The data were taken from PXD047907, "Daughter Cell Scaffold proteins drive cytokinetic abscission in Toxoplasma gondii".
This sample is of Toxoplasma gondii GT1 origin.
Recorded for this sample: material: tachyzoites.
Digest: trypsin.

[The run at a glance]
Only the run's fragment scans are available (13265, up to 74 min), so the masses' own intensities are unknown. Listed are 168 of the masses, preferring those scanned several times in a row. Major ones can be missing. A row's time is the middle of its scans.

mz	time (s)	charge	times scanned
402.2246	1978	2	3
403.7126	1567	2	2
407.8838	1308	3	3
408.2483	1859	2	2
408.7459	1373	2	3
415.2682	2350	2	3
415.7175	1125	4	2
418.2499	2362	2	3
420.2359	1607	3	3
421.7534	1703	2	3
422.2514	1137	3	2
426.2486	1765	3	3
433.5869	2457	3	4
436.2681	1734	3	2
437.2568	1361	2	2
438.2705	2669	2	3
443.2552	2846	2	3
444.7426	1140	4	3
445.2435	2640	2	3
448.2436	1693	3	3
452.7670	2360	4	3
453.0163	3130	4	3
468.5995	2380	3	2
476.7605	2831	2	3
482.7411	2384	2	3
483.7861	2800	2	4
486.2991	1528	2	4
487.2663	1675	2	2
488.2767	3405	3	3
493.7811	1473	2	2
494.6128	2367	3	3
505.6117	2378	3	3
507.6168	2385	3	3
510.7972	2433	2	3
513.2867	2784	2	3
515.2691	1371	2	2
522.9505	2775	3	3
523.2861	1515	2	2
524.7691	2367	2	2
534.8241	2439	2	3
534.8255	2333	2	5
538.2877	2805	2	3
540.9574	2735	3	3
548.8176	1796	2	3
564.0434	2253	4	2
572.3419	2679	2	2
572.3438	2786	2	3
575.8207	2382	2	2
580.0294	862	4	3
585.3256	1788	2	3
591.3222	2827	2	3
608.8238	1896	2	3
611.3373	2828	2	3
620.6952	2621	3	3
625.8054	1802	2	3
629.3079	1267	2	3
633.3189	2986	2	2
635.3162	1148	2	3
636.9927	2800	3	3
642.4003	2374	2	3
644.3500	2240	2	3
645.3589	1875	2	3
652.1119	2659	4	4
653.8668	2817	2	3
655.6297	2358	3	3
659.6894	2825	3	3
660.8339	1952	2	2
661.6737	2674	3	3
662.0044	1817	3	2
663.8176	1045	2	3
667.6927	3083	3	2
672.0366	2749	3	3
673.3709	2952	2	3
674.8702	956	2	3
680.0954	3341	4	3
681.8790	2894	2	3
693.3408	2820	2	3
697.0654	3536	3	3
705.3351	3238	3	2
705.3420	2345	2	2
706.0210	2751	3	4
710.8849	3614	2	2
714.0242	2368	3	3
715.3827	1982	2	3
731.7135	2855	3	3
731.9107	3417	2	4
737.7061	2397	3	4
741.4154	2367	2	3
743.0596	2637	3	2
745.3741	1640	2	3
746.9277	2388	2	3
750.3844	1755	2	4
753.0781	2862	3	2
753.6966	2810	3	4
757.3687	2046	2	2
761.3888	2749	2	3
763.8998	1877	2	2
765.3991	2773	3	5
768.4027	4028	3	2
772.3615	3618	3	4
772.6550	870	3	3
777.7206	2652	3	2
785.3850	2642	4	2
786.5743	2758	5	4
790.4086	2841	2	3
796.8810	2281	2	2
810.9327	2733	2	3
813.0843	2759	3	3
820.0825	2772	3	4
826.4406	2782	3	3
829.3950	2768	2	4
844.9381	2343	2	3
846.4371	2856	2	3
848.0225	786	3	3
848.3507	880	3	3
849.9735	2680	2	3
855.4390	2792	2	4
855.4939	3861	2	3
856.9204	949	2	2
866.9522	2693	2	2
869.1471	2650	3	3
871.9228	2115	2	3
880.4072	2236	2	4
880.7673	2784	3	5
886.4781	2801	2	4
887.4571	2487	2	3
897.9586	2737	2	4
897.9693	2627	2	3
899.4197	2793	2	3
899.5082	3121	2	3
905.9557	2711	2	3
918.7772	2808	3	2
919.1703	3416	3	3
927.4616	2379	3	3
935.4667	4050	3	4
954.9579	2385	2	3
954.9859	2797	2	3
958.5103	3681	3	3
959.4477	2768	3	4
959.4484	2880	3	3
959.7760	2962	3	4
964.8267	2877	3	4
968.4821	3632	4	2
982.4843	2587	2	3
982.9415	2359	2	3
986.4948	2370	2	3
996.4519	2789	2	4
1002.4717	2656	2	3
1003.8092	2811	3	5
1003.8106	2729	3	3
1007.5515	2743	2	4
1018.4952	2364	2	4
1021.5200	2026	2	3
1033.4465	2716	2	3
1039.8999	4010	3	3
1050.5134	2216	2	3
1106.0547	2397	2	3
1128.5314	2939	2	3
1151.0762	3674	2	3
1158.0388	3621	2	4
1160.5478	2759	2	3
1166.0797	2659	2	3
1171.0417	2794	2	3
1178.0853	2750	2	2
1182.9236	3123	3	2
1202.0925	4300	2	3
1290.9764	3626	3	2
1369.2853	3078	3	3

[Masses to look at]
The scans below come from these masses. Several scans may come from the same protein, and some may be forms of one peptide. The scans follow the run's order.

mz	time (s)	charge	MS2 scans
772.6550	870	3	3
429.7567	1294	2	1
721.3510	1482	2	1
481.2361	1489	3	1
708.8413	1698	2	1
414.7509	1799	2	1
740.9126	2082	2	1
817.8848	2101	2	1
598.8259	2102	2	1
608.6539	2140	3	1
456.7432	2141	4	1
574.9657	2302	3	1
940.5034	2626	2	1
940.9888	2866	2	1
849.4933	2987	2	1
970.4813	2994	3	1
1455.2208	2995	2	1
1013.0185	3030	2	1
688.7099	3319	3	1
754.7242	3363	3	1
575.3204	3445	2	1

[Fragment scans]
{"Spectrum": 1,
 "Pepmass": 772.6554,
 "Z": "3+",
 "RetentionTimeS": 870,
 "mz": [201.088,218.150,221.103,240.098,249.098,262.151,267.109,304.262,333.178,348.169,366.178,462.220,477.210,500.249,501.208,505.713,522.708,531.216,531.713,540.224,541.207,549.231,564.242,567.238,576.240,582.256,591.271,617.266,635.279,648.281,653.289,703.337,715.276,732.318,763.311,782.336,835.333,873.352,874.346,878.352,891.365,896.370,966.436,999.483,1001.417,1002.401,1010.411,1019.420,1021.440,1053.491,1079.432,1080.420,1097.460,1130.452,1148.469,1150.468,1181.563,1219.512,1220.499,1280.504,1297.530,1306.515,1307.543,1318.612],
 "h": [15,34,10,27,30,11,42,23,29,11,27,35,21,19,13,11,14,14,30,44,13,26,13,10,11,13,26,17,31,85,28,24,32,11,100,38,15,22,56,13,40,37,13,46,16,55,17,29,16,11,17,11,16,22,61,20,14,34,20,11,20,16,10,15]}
Annotation: -
Putative IDs: unassigned

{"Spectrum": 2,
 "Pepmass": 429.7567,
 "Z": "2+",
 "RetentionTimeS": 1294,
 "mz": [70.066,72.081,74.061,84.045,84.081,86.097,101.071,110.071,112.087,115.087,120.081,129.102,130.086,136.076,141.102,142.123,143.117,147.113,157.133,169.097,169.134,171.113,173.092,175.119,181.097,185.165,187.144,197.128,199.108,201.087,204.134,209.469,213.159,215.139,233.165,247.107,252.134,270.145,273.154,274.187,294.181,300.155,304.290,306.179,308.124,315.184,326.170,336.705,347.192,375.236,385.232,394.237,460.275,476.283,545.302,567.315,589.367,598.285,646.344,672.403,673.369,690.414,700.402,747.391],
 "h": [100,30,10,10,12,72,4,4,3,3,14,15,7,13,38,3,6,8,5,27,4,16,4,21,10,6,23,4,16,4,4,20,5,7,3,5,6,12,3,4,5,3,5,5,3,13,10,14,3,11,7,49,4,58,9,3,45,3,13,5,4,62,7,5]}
Annotation:
immonium P 70.066
immonium V 72.081
immonium T 74.061
immonium L/I 86.097
immonium R-NH3 112.087
a2 141.102
b2 169.097
int PT-CO 171.113
y1 175.119
int PT-H2O 181.097
int TL-CO 187.144
int TL-H2O 197.128
int PT 199.108
int TL 215.139
b3-H2O 252.134
b3 270.145
y2 274.187
y6-H2O^2+ 336.705
y3 375.236
y7-H2O^2+ 385.232
y7^2+ 394.237
y4 476.283
b6-H2O 567.315
y5 589.367
y6-H2O 672.403
y6 690.414
Putative IDs:
1. APTLTTVR | 99%
Source protein: alanine--glyoxylate transaminase (TGGT1_239530, S7W031)

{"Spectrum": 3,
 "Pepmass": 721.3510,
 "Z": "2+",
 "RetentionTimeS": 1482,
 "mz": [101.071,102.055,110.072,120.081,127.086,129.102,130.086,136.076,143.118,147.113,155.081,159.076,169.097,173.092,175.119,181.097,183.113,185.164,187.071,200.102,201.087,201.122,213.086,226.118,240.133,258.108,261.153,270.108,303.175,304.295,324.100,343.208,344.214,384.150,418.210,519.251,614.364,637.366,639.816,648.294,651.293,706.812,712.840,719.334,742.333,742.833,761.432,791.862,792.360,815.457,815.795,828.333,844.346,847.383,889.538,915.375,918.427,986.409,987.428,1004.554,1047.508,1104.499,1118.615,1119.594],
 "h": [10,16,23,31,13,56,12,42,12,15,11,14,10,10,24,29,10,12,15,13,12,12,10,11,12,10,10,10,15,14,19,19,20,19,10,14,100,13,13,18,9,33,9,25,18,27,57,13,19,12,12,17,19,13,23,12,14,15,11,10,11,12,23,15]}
Annotation:
immonium F 120.081
immonium Y 136.076
y1 175.119
b2 324.100
y6 614.364
y11^2+ 639.816
parent-NH3^2+ 712.840
y7 761.432
b6 828.333
y8 889.538
y9 1004.554
y10 1118.615
Putative IDs:
1. YC[Carbamidomethyl]NDKFPGTIAR | 99%
Source protein: Micronemal protein 1 (MIC1, O00834)

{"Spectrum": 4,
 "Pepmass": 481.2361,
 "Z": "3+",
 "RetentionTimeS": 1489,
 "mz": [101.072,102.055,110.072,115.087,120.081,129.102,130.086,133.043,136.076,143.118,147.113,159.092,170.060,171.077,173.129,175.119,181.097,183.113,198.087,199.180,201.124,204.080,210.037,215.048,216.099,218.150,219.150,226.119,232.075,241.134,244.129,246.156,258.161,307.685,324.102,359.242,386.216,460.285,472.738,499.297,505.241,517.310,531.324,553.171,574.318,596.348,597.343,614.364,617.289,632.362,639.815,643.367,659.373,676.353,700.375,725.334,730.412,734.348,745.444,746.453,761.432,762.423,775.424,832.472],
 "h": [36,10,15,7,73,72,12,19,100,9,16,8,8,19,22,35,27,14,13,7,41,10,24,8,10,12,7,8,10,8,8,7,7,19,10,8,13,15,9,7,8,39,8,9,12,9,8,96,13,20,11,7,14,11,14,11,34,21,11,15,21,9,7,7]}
The same neutral mass as scan 3, in a different charge state and at about the same time. Shared peaks include that scan's b2, y1, y6, y7 and y11^2+.
Annotation:
immonium F 120.081
immonium C(cam) 133.043
immonium Y 136.076
y1 175.119
y2 246.156
y6^2+ 307.685
b2 324.102
y3 359.242
y4 460.285
y5-H2O 499.297
int NDKF 505.241
y5 517.310
b4 553.171
y6-H2O 596.348
y6-NH3 597.343
y6 614.364
y11^2+ 639.815
y7 761.432
Putative IDs:
1. YC[Carbamidomethyl]NDKFPGTIAR | 99%
Source protein: Micronemal protein 1 (MIC1, O00834)

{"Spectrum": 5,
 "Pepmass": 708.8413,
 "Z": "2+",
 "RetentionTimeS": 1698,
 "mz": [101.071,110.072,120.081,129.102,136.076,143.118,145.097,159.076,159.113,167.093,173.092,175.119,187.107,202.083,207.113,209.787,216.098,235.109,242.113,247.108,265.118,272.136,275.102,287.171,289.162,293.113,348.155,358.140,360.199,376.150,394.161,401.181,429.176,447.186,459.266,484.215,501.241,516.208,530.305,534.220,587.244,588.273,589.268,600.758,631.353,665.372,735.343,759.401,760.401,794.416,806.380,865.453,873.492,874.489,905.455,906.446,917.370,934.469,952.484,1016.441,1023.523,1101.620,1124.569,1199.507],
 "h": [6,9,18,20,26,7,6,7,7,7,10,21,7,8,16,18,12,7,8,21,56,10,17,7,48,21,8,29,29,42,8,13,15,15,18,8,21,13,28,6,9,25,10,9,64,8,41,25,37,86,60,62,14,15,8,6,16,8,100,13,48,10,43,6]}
Annotation:
immonium Y 136.076
int TA-CO 145.097
int AS 159.076
int TA 173.092
y1 175.119
int AY-CO 207.113
int AY 235.109
a2 265.118
y2-NH3 272.136
b2-H2O 275.102
y2 289.162
b2 293.113
y3 360.199
b3-H2O 376.150
b3 394.161
b4-H2O 447.186
y4 459.266
y5 530.305
b5-H2O 534.220
y6 631.353
y7 794.416
y8 865.453
y9-H2O 934.469
y9 952.484
y10 1023.523
y11 1124.569
Putative IDs:
1. EYTASAYTAVANR | 99%
Source protein: Putative ARF1-directed GTPase-activating protein (TGGT1_225310, A0A125YW26)

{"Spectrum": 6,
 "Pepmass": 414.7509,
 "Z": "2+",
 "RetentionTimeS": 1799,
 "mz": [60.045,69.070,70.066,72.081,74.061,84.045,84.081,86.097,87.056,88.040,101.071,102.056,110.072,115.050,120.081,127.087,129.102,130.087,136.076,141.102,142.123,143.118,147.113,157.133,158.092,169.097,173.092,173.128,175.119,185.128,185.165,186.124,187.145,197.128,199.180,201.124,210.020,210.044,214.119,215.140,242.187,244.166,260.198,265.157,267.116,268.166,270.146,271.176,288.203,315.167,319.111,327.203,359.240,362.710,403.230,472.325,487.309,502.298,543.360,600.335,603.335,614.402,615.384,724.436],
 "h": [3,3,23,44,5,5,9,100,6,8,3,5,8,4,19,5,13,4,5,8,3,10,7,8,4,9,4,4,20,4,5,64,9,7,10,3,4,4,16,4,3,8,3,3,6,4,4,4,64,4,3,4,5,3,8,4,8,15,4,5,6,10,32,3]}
Annotation:
immonium V 72.081
immonium L/I 86.097
a1 87.056
immonium D 88.040
y1-NH3 158.092
y1 175.119
a2 186.124
b2 214.119
y2-NH3 271.176
y2 288.203
b3 327.203
y3 403.230
y4 502.298
y5 615.384
Putative IDs:
1. NVIVDLR | 99%
Source protein: DNA-directed RNA polymerase II RPB4 (TGGT1_231380, S7WAZ8)

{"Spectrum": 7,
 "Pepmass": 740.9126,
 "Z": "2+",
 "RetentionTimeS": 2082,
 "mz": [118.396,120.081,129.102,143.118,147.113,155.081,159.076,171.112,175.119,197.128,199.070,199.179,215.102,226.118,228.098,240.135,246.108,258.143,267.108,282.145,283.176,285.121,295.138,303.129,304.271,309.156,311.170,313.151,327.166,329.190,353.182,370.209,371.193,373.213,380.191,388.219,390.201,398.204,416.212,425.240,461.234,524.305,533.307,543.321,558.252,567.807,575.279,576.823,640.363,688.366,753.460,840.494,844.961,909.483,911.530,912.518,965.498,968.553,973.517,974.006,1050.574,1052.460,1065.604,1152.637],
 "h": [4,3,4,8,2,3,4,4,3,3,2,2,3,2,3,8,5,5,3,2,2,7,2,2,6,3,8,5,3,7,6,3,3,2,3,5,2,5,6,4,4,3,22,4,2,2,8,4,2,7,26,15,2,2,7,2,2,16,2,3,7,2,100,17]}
Annotation:
a2 143.118
int PG 155.081
int SA 159.076
b2 171.112
y1 175.119
int PGA 226.118
int SAS-H2O 228.098
b3-H2O 240.135
int SAS 246.108
b3 258.143
b4-H2O 311.170
int ASPG 313.151
y3 329.190
a5 388.219
b5-H2O 398.204
b5 416.212
y11-H2O^2+ 524.305
y11^2+ 533.307
y5 543.321
y12^2+ 576.823
y7 753.460
y8 840.494
y9 911.530
y10 968.553
y11 1065.604
b13 1152.637
Putative IDs:
1. GLSASPGASPITIGPR | 99%
Source protein: alanine--glyoxylate transaminase (TGGT1_239530, S7W031)

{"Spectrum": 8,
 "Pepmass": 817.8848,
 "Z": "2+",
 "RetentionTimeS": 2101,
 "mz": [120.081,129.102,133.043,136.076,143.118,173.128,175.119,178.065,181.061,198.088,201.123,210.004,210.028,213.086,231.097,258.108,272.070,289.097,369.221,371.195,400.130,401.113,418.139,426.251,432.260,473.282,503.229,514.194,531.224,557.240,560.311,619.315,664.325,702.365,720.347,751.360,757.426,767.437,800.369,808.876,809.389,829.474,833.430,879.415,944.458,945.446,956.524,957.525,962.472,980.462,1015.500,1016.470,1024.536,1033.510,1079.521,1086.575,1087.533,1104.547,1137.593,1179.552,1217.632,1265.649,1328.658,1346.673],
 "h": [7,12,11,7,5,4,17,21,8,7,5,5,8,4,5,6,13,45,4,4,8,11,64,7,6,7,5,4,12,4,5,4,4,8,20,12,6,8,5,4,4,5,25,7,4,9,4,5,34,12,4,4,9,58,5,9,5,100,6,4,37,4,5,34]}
Annotation:
a1 133.043
y1 175.119
int QE 258.108
b2-NH3 272.070
b2 289.097
int QEI 371.195
b3-H2O 400.130
b3-NH3 401.113
b3 418.139
y4 432.260
a4 503.229
b4-NH3 514.194
b4 531.224
y5 560.311
y6 720.347
parent-H2O^2+ 808.876
y7 833.430
y8-H2O 944.458
y8-NH3 945.446
y8 962.472
y9-H2O 1015.500
y9 1033.510
y10 1104.547
y11 1217.632
y12-H2O 1328.658
y12 1346.673
Putative IDs:
1. C[Carbamidomethyl]QEIAAELC[Carbamidomethyl]QSGLR | 99%
Source protein: Micronemal protein 1 (MIC1, O00834)

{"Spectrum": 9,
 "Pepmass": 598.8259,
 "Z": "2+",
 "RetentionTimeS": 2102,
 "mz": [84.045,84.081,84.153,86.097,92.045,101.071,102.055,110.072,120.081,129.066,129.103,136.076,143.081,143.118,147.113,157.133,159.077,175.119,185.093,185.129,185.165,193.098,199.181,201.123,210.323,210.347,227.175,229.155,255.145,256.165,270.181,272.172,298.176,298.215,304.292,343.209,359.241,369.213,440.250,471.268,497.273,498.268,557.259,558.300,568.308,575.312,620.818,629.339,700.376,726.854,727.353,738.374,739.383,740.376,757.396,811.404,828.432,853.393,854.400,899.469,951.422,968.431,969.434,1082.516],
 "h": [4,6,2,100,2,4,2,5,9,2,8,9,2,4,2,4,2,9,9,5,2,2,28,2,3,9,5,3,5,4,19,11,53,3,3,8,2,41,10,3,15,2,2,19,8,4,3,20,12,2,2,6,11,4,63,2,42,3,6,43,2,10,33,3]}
Annotation:
immonium Q-NH3 84.045
immonium L/I 86.097
immonium Q 101.071
int AG 129.066
int AA 143.081
int AI-CO 157.133
int AS 159.077
y1 175.119
b2 185.093
int AI 185.129
y2-NH3 255.145
int AIA 256.165
a3 270.181
y2 272.172
b3 298.176
y3 343.209
b4 369.213
b5 440.250
y4 471.268
b6 497.273
y11-NH3^2+ 498.268
y5 558.300
b7 568.308
y6 629.339
y7 700.376
y8-H2O 739.383
y8-NH3 740.376
y8 757.396
y9-NH3 811.404
y9 828.432
y10 899.469
Putative IDs:
1. [Acetyl]-AAIAAGAASQAPR | 99%
Source protein: Prefoldin, alpha subunit protein (TGGT1_315110, A0A125YT65)

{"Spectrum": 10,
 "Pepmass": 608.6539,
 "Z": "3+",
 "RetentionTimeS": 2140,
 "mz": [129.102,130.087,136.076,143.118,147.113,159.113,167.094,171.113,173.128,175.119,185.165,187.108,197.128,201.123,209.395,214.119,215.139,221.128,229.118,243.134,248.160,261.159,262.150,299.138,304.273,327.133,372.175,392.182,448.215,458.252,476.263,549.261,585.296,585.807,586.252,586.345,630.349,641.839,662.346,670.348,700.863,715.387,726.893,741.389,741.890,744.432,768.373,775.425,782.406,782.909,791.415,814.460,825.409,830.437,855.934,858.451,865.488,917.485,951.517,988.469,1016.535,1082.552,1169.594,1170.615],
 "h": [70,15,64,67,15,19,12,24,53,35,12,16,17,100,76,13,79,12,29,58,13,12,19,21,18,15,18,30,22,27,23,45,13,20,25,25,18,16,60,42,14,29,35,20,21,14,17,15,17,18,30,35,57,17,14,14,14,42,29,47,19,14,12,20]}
Annotation:
y1 175.119
a2 215.139
b2 243.134
b3 372.175
y3 458.252
y7^2+ 476.263
y9^2+ 585.296
y4 586.345
y10^2+ 641.839
y11^2+ 670.348
y5 715.387
y12^2+ 726.893
y13-H2O^2+ 782.406
y13-NH3^2+ 782.909
y13^2+ 791.415
y6 814.460
b14^2+ 825.409
y14^2+ 855.934
y7 951.517
y8 1082.552
y9 1169.594
Putative IDs:
1. LEELGLSMHVEKPWR | 99%
Source protein: alanine--glyoxylate transaminase (TGGT1_239530, S7W031)
Probable co-eluting peptide: DIYYITGESR, charge 2, m/z 608.80; its peaks: b2 229.118, y2 262.150, b3 392.182, y4 448.215, y5 549.261, y6 662.346, y8 988.469

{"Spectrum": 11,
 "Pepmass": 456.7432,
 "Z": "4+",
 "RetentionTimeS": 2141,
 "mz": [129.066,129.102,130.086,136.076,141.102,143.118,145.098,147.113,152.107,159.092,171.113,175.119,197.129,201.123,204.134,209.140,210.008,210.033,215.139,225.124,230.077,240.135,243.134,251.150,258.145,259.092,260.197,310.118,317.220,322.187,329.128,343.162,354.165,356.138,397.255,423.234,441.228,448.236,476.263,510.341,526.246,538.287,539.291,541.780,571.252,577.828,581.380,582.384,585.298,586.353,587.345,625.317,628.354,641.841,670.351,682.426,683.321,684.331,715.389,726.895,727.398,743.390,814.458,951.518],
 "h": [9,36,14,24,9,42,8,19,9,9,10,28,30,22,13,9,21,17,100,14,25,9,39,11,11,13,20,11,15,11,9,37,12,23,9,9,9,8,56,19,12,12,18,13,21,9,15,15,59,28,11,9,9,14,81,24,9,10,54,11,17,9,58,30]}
The same neutral mass as scan 10, at another charge and at about the same time. The peaks in common include scan 10's y5, y6, y7, y7^2+, y9^2+, y10^2+, y11^2+ and y12^2+.
Annotation:
int LG-CO 143.118
immonium W 159.092
int LG 171.113
y1 175.119
int LS 201.123
a2 215.139
b2-H2O 225.124
int EK-H2O 240.135
b2 243.134
int EK 258.145
int EE 259.092
b3-H2O 354.165
int SMH 356.138
y3-NH3 441.228
y7^2+ 476.263
y8^2+ 541.780
y9^2+ 585.298
y10^2+ 641.841
y11^2+ 670.351
y5 715.389
y12^2+ 726.895
y12^2+ iso1 727.398
y6 814.458
y7 951.518
Putative IDs:
1. LEELGLSMHVEKPWR | 99%
Source protein: alanine--glyoxylate transaminase (TGGT1_239530, S7W031)

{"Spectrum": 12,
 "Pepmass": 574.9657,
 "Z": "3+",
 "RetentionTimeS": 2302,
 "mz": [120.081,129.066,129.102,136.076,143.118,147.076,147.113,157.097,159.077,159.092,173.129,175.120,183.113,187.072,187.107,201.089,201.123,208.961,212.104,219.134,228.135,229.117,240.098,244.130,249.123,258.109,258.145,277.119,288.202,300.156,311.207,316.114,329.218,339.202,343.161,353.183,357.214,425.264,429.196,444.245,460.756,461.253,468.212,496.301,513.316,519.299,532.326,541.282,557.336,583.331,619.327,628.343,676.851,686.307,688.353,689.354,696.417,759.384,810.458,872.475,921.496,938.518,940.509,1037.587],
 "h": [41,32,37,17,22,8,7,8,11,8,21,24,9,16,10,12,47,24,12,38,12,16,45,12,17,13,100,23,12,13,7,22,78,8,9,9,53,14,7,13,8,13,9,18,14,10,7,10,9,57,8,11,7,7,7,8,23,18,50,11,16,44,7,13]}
Annotation:
y1 175.120
b2-H2O 240.098
b2 258.109
y2 288.202
int LDA 300.156
int DAE 316.114
b3-H2O 353.183
y3 425.264
int LDAE 429.196
y8-H2O^2+ 460.756
y8-NH3^2+ 461.253
b4-H2O 468.212
y4 496.301
y9^2+ 519.299
y5 583.331
y12^2+ 676.851
b6 686.307
y6 696.417
y7 810.458
y8-NH3 921.496
y8 938.518
y9 1037.587
Putative IDs:
1. EQLDAEVQNLSAHLR | 99%
Source protein: Prefoldin, alpha subunit protein (TGGT1_315110, A0A125YT65)

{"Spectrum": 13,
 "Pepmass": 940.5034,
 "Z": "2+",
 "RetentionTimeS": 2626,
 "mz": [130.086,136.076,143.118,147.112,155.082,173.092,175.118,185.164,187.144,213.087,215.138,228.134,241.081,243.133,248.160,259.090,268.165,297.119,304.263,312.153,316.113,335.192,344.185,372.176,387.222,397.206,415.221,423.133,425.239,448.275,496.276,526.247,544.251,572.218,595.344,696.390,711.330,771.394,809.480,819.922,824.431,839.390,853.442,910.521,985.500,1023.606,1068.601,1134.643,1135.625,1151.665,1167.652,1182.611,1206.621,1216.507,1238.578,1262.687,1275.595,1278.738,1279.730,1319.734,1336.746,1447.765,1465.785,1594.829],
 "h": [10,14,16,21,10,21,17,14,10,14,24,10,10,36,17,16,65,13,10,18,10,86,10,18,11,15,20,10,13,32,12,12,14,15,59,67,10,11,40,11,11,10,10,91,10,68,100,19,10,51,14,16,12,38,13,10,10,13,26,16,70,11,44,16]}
Annotation:
y1-NH3 130.086
y1 147.112
b2-H2O 155.082
b2 173.092
int TL-CO 187.144
int TL 215.138
int EE-H2O 241.081
int LE 243.133
y2 248.160
int EE 259.090
b3-H2O 268.165
int EEG 316.113
y3 335.192
int LEE 372.176
a4 387.222
b4-H2O 397.206
b4 415.221
y4 448.275
b5-H2O 526.247
y5 595.344
y6 696.390
b7-H2O 711.330
y7 809.480
b8-H2O 839.390
y8 910.521
y9 1023.606
y10-NH3 1134.643
y10 1151.665
y11-NH3 1262.687
y11 1279.730
y12 1336.746
y13-H2O 1447.765
y13 1465.785
y14 1594.829
Putative IDs:
1. ATLEEGQQLTLTFISTK | 99%
Source protein: Micronemal protein 1 (MIC1, O00834)

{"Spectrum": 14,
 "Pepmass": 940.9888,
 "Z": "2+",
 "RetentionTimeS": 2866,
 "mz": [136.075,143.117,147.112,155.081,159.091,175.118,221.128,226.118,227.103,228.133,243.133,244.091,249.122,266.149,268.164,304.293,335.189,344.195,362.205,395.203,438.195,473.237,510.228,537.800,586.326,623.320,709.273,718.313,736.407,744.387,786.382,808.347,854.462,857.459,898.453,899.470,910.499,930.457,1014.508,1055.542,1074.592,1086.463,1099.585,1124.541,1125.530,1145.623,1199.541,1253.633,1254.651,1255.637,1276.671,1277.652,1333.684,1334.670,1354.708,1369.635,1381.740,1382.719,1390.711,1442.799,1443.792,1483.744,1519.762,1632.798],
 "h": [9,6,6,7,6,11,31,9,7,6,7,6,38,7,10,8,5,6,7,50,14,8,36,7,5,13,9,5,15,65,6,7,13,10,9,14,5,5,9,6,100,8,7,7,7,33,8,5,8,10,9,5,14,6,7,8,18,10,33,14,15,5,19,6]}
Annotation: -
Putative IDs: unidentified

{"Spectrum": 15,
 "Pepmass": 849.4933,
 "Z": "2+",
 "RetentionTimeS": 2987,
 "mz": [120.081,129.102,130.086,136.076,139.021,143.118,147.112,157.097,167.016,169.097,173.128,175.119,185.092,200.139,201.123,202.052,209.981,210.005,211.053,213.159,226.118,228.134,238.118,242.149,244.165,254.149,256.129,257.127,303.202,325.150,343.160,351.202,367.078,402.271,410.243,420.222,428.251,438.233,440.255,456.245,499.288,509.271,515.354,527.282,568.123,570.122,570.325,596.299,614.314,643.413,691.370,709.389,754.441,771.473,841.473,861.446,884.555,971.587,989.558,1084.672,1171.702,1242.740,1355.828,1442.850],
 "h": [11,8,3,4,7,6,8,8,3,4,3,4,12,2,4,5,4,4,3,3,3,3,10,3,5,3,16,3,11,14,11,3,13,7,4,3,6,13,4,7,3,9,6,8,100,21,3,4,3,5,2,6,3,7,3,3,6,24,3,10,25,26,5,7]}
Annotation:
y1-H2O 129.102
y1-NH3 130.086
y1 147.112
a2 157.097
int PA 169.097
int SL-CO 173.128
b2 185.092
int SL 201.123
int LV 213.159
a3 228.134
b3-H2O 238.118
int LQ 242.149
b3 256.129
y3 303.202
b4-H2O 325.150
b4 343.160
y4 402.271
a5 428.251
b5-H2O 438.233
b5 456.245
a6 499.288
b6-H2O 509.271
y5 515.354
b6 527.282
b7-H2O 596.299
b7 614.314
y6 643.413
b8-H2O 709.389
y7-NH3 754.441
y7 771.473
y8 884.555
y9 971.587
y10 1084.672
y11 1171.702
y12 1242.740
y13 1355.828
y14 1442.850
Putative IDs:
1. SPASLASLSLQQLVGVK | 99%
Source protein: Prefoldin, alpha subunit protein (TGGT1_315110, A0A125YT65)

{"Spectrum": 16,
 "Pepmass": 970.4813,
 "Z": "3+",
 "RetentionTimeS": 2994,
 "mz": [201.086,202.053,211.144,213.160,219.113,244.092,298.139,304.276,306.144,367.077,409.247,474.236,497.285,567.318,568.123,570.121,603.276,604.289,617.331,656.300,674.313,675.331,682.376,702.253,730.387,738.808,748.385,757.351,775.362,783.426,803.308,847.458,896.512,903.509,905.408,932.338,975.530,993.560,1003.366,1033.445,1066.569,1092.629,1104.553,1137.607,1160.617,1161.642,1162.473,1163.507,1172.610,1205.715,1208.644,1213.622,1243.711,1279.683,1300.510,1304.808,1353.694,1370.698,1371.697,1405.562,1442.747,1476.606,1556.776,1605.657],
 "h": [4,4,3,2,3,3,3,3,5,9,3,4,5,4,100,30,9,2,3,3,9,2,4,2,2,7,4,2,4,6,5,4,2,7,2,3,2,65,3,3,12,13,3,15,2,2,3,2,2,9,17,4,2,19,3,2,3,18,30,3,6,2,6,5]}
Annotation:
b2 219.113
int PAE 298.139
b3 306.144
y3 409.247
b5 474.236
y9^2+ 497.285
b6 603.276
b7-H2O 656.300
b7 674.313
y6 682.376
b8-H2O 757.351
b8 775.362
y7 783.426
y8 896.512
y9 993.560
b10 1033.445
y10 1092.629
y11 1205.715
b13 1405.562
b14 1476.606
b15 1605.657
Putative IDs:
1. FASPAEATEEEDQAEVLVPLTSSVYVK | 99%
Source protein: Prefoldin, alpha subunit protein (TGGT1_315110, A0A125YT65)
Probable co-eluting peptide: IGLTNYAAAYC[Carbamidomethyl]TGLLLAR, charge 2, m/z 971.02; its peaks: y8 903.509, y9 1066.569, y10 1137.607, y11 1208.644, y12 1279.683, y13 1442.747

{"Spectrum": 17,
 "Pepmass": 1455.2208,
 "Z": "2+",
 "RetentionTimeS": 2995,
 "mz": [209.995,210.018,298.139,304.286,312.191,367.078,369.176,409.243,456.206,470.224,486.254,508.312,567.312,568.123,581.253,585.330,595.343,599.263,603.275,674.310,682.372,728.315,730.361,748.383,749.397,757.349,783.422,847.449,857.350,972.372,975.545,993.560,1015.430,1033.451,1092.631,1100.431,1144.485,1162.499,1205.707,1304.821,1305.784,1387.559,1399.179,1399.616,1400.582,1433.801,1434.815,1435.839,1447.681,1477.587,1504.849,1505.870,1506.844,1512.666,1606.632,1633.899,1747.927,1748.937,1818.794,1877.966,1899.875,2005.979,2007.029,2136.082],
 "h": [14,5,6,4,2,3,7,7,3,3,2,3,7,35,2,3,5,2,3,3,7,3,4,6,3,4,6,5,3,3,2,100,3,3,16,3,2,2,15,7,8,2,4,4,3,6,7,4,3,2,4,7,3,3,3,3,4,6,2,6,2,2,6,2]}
The same neutral mass as scan 16, at another charge and at about the same time. The peaks in common include scan 16's b7, b10, y3, y6, y7, y9, y10 and y11.
Annotation:
int PAE 298.139
int PLT 312.191
int PAEA 369.176
y3 409.243
int PAEAT 470.224
int PLTSS 486.254
y4 508.312
y5 595.343
int PAEATE 599.263
b6 603.275
b7 674.310
y6 682.372
b8-H2O 757.349
y7 783.422
y9-H2O 975.545
y9 993.560
b10-H2O 1015.430
b10 1033.451
y10 1092.631
b11-H2O 1144.485
b11 1162.499
y11 1205.707
b13-H2O 1387.559
y13 1433.801
y13 iso1 1434.815
y14 1504.849
y16 1747.927
y16 iso1 1748.937
Putative IDs:
1. FASPAEATEEEDQAEVLVPLTSSVYVK | 99%
Source protein: Prefoldin, alpha subunit protein (TGGT1_315110, A0A125YT65)

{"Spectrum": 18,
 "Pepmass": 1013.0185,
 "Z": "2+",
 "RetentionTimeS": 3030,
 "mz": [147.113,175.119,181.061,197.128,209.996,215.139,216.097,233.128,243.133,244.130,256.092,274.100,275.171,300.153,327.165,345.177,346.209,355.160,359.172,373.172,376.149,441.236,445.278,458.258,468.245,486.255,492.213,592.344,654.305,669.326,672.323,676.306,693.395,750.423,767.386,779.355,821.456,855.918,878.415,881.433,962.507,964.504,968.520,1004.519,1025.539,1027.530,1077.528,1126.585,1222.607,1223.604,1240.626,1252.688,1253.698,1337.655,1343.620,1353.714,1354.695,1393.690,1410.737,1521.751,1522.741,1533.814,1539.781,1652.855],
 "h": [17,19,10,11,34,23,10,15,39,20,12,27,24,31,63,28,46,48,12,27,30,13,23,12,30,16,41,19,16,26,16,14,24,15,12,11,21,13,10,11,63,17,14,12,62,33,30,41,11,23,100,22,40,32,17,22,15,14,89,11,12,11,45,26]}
Annotation:
y1 147.113
int LE-CO 215.139
int NT 216.097
int LE 243.133
int SGV 244.130
b3-H2O 256.092
b3 274.100
y3 275.171
int LEG 300.153
a4 345.177
y4 346.209
b4-H2O 355.160
b4 373.172
y5 445.278
a5 458.258
b5-H2O 468.245
b5 486.255
y6 592.344
b7-H2O 654.305
b7 672.323
y7 693.395
b8-H2O 767.386
y8 821.456
b9-H2O 881.433
y9 968.520
y10 1025.539
y11 1126.585
y12-H2O 1222.607
y12-NH3 1223.604
y12 1240.626
y13 1353.714
y14 1410.737
y15-H2O 1521.751
y15-NH3 1522.741
y15 1539.781
y16 1652.855
Putative IDs:
1. ESGVLEGINTGFQTFVAGAK | 99%
Source protein: Putative ARF1-directed GTPase-activating protein (TGGT1_225310, A0A125YW26)

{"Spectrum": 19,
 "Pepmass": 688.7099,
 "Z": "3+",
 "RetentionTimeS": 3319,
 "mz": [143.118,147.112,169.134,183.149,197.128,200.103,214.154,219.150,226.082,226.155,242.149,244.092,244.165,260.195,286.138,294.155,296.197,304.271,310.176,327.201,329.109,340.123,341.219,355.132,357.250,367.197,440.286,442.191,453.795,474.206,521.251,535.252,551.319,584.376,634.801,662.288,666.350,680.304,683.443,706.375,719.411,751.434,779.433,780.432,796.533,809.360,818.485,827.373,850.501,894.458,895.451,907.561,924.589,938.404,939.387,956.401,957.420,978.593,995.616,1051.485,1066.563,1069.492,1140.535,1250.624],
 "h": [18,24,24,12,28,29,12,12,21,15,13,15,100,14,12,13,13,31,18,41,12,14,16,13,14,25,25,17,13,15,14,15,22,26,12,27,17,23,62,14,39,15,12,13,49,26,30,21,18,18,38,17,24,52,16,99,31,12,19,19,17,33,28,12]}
Annotation:
y1 147.112
int AQ 200.103
int QL-CO 214.154
y2-H2O 226.155
int QL 242.149
y2 244.165
int GDL 286.138
int LVN 327.201
int QLV 341.219
y3 357.250
int LVNL 440.286
b9^2+ 535.252
y5 584.376
b11^2+ 634.801
b6-H2O 662.288
b6 680.304
y6 683.443
y7 796.533
b7-H2O 809.360
b7 827.373
y8-NH3 907.561
y8 924.589
b8-H2O 938.404
b8-NH3 939.387
b8 956.401
y9-NH3 978.593
y9 995.616
b9-H2O 1051.485
b9 1069.492
b10 1140.535
Putative IDs:
1. EGDLHQFEIAQLVNLLPK | 99%
Source protein: DNA-directed RNA polymerase II RPB4 (TGGT1_231380, S7WAZ8)

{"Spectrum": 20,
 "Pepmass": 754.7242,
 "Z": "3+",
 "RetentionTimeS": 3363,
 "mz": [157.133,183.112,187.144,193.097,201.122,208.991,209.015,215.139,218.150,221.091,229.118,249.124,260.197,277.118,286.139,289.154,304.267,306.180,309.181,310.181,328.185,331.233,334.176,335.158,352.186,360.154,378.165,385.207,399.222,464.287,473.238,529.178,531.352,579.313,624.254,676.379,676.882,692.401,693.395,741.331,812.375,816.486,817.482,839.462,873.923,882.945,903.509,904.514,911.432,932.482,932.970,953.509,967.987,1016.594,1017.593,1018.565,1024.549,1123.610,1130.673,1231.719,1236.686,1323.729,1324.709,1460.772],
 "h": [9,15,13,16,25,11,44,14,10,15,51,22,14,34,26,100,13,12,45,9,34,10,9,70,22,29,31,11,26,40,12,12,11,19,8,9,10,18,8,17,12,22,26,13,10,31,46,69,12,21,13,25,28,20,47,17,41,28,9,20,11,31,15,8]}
Annotation:
a2 201.122
b2 229.118
y2 260.197
int DVA 286.139
b3-H2O 310.181
b3 328.185
int DVAV 385.207
b4 399.222
y4 464.287
y5 579.313
y6 692.401
y7 839.462
y16-H2O^2+ 873.923
y16^2+ 882.945
y17^2+ 932.482
y8 953.509
y18^2+ 967.987
y9 1024.549
y10 1123.610
y11 1236.686
y12 1323.729
y13 1460.772
Putative IDs:
1. LDVAVGSC[Carbamidomethyl]HSLVANFLDGFLK | 99%
Source protein: Micronemal protein 1 (MIC1, O00834)

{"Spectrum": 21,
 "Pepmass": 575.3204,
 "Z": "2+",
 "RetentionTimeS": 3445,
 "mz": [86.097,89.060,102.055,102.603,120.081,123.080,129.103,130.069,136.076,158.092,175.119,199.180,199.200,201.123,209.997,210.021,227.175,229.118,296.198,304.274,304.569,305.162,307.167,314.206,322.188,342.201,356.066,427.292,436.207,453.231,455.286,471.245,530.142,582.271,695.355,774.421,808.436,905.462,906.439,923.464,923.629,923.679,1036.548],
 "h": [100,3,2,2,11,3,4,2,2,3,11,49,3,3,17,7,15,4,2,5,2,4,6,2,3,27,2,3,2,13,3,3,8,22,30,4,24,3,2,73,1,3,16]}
Annotation:
immonium L/I 86.097
immonium E 102.055
immonium F 120.081
y1-NH3 158.092
y1 175.119
a2 199.180
int LD-CO 201.123
b2 227.175
int LD 229.118
y2-NH3 305.162
a3 314.206
y2 322.188
b3 342.201
a4 427.292
y3 453.231
b4 455.286
int DLLE 471.245
y4 582.271
y5 695.355
y6 808.436
y7-H2O 905.462
y7-NH3 906.439
y7 923.464
y8 1036.548
Putative IDs:
1. ILDLLEMFR | 99%
Source protein: DNA-directed RNA polymerase II RPB4 (TGGT1_231380, S7WAZ8)

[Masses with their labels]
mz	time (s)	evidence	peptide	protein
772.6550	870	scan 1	unknown	-
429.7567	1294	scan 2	APTLTTVR	alanine--glyoxylate transaminase (S7W031)
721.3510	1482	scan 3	YC[Carbamidomethyl]NDKFPGTIAR	MIC1
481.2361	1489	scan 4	YC[Carbamidomethyl]NDKFPGTIAR	MIC1
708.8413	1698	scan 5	EYTASAYTAVANR	Putative ARF1-directed GTPase-activating protein (A0A125YW26)
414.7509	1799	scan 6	NVIVDLR	DNA-directed RNA polymerase II RPB4 (S7WAZ8)
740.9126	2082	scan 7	GLSASPGASPITIGPR	alanine--glyoxylate transaminase (S7W031)
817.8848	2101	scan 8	C[Carbamidomethyl]QEIAAELC[Carbamidomethyl]QSGLR	MIC1
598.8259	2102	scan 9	[Acetyl]-AAIAAGAASQAPR	Prefoldin, alpha subunit protein (A0A125YT65)
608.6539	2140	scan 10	LEELGLSMHVEKPWR	alanine--glyoxylate transaminase (S7W031)
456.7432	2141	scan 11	LEELGLSMHVEKPWR	alanine--glyoxylate transaminase (S7W031)
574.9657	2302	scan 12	EQLDAEVQNLSAHLR	Prefoldin, alpha subunit protein (A0A125YT65)
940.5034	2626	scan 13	ATLEEGQQLTLTFISTK	MIC1
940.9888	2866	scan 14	unknown	-
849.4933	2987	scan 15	SPASLASLSLQQLVGVK	Prefoldin, alpha subunit protein (A0A125YT65)
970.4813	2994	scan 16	FASPAEATEEEDQAEVLVPLTSSVYVK	Prefoldin, alpha subunit protein (A0A125YT65)
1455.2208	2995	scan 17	FASPAEATEEEDQAEVLVPLTSSVYVK	Prefoldin, alpha subunit protein (A0A125YT65)
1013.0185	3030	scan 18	ESGVLEGINTGFQTFVAGAK	Putative ARF1-directed GTPase-activating protein (A0A125YW26)
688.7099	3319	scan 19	EGDLHQFEIAQLVNLLPK	DNA-directed RNA polymerase II RPB4 (S7WAZ8)
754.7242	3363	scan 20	LDVAVGSC[Carbamidomethyl]HSLVANFLDGFLK	MIC1
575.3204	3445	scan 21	ILDLLEMFR	DNA-directed RNA polymerase II RPB4 (S7WAZ8)

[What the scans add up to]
- Scans 2, 7, 10 and 11: 3 peptides of alanine--glyoxylate transaminase (TGGT1_239530, S7W031). These scans cover residues 210-225 and 299-321 of its 381 residues.
- Scans 3, 4, 8, 13 and 20: 4 peptides of Micronemal protein 1 (MIC1, O00834). These scans cover residues 45-58, 153-164 and 330-367 of its 456 residues.
- Scans 5 and 18: 2 peptides of Putative ARF1-directed GTPase-activating protein (TGGT1_225310, A0A125YW26). These scans cover residues 353-385 of its 502 residues.
- Scans 6, 19 and 21: 3 peptides of DNA-directed RNA polymerase II RPB4 (TGGT1_231380, S7WAZ8). These scans cover residues 66-72, 78-95 and 118-126 of its 130 residues.
- Scans 9, 12, 15, 16 and 17: 4 peptides of Prefoldin, alpha subunit protein (TGGT1_315110, A0A125YT65). These scans cover residues 2-46 and 65-91 of its 178 residues.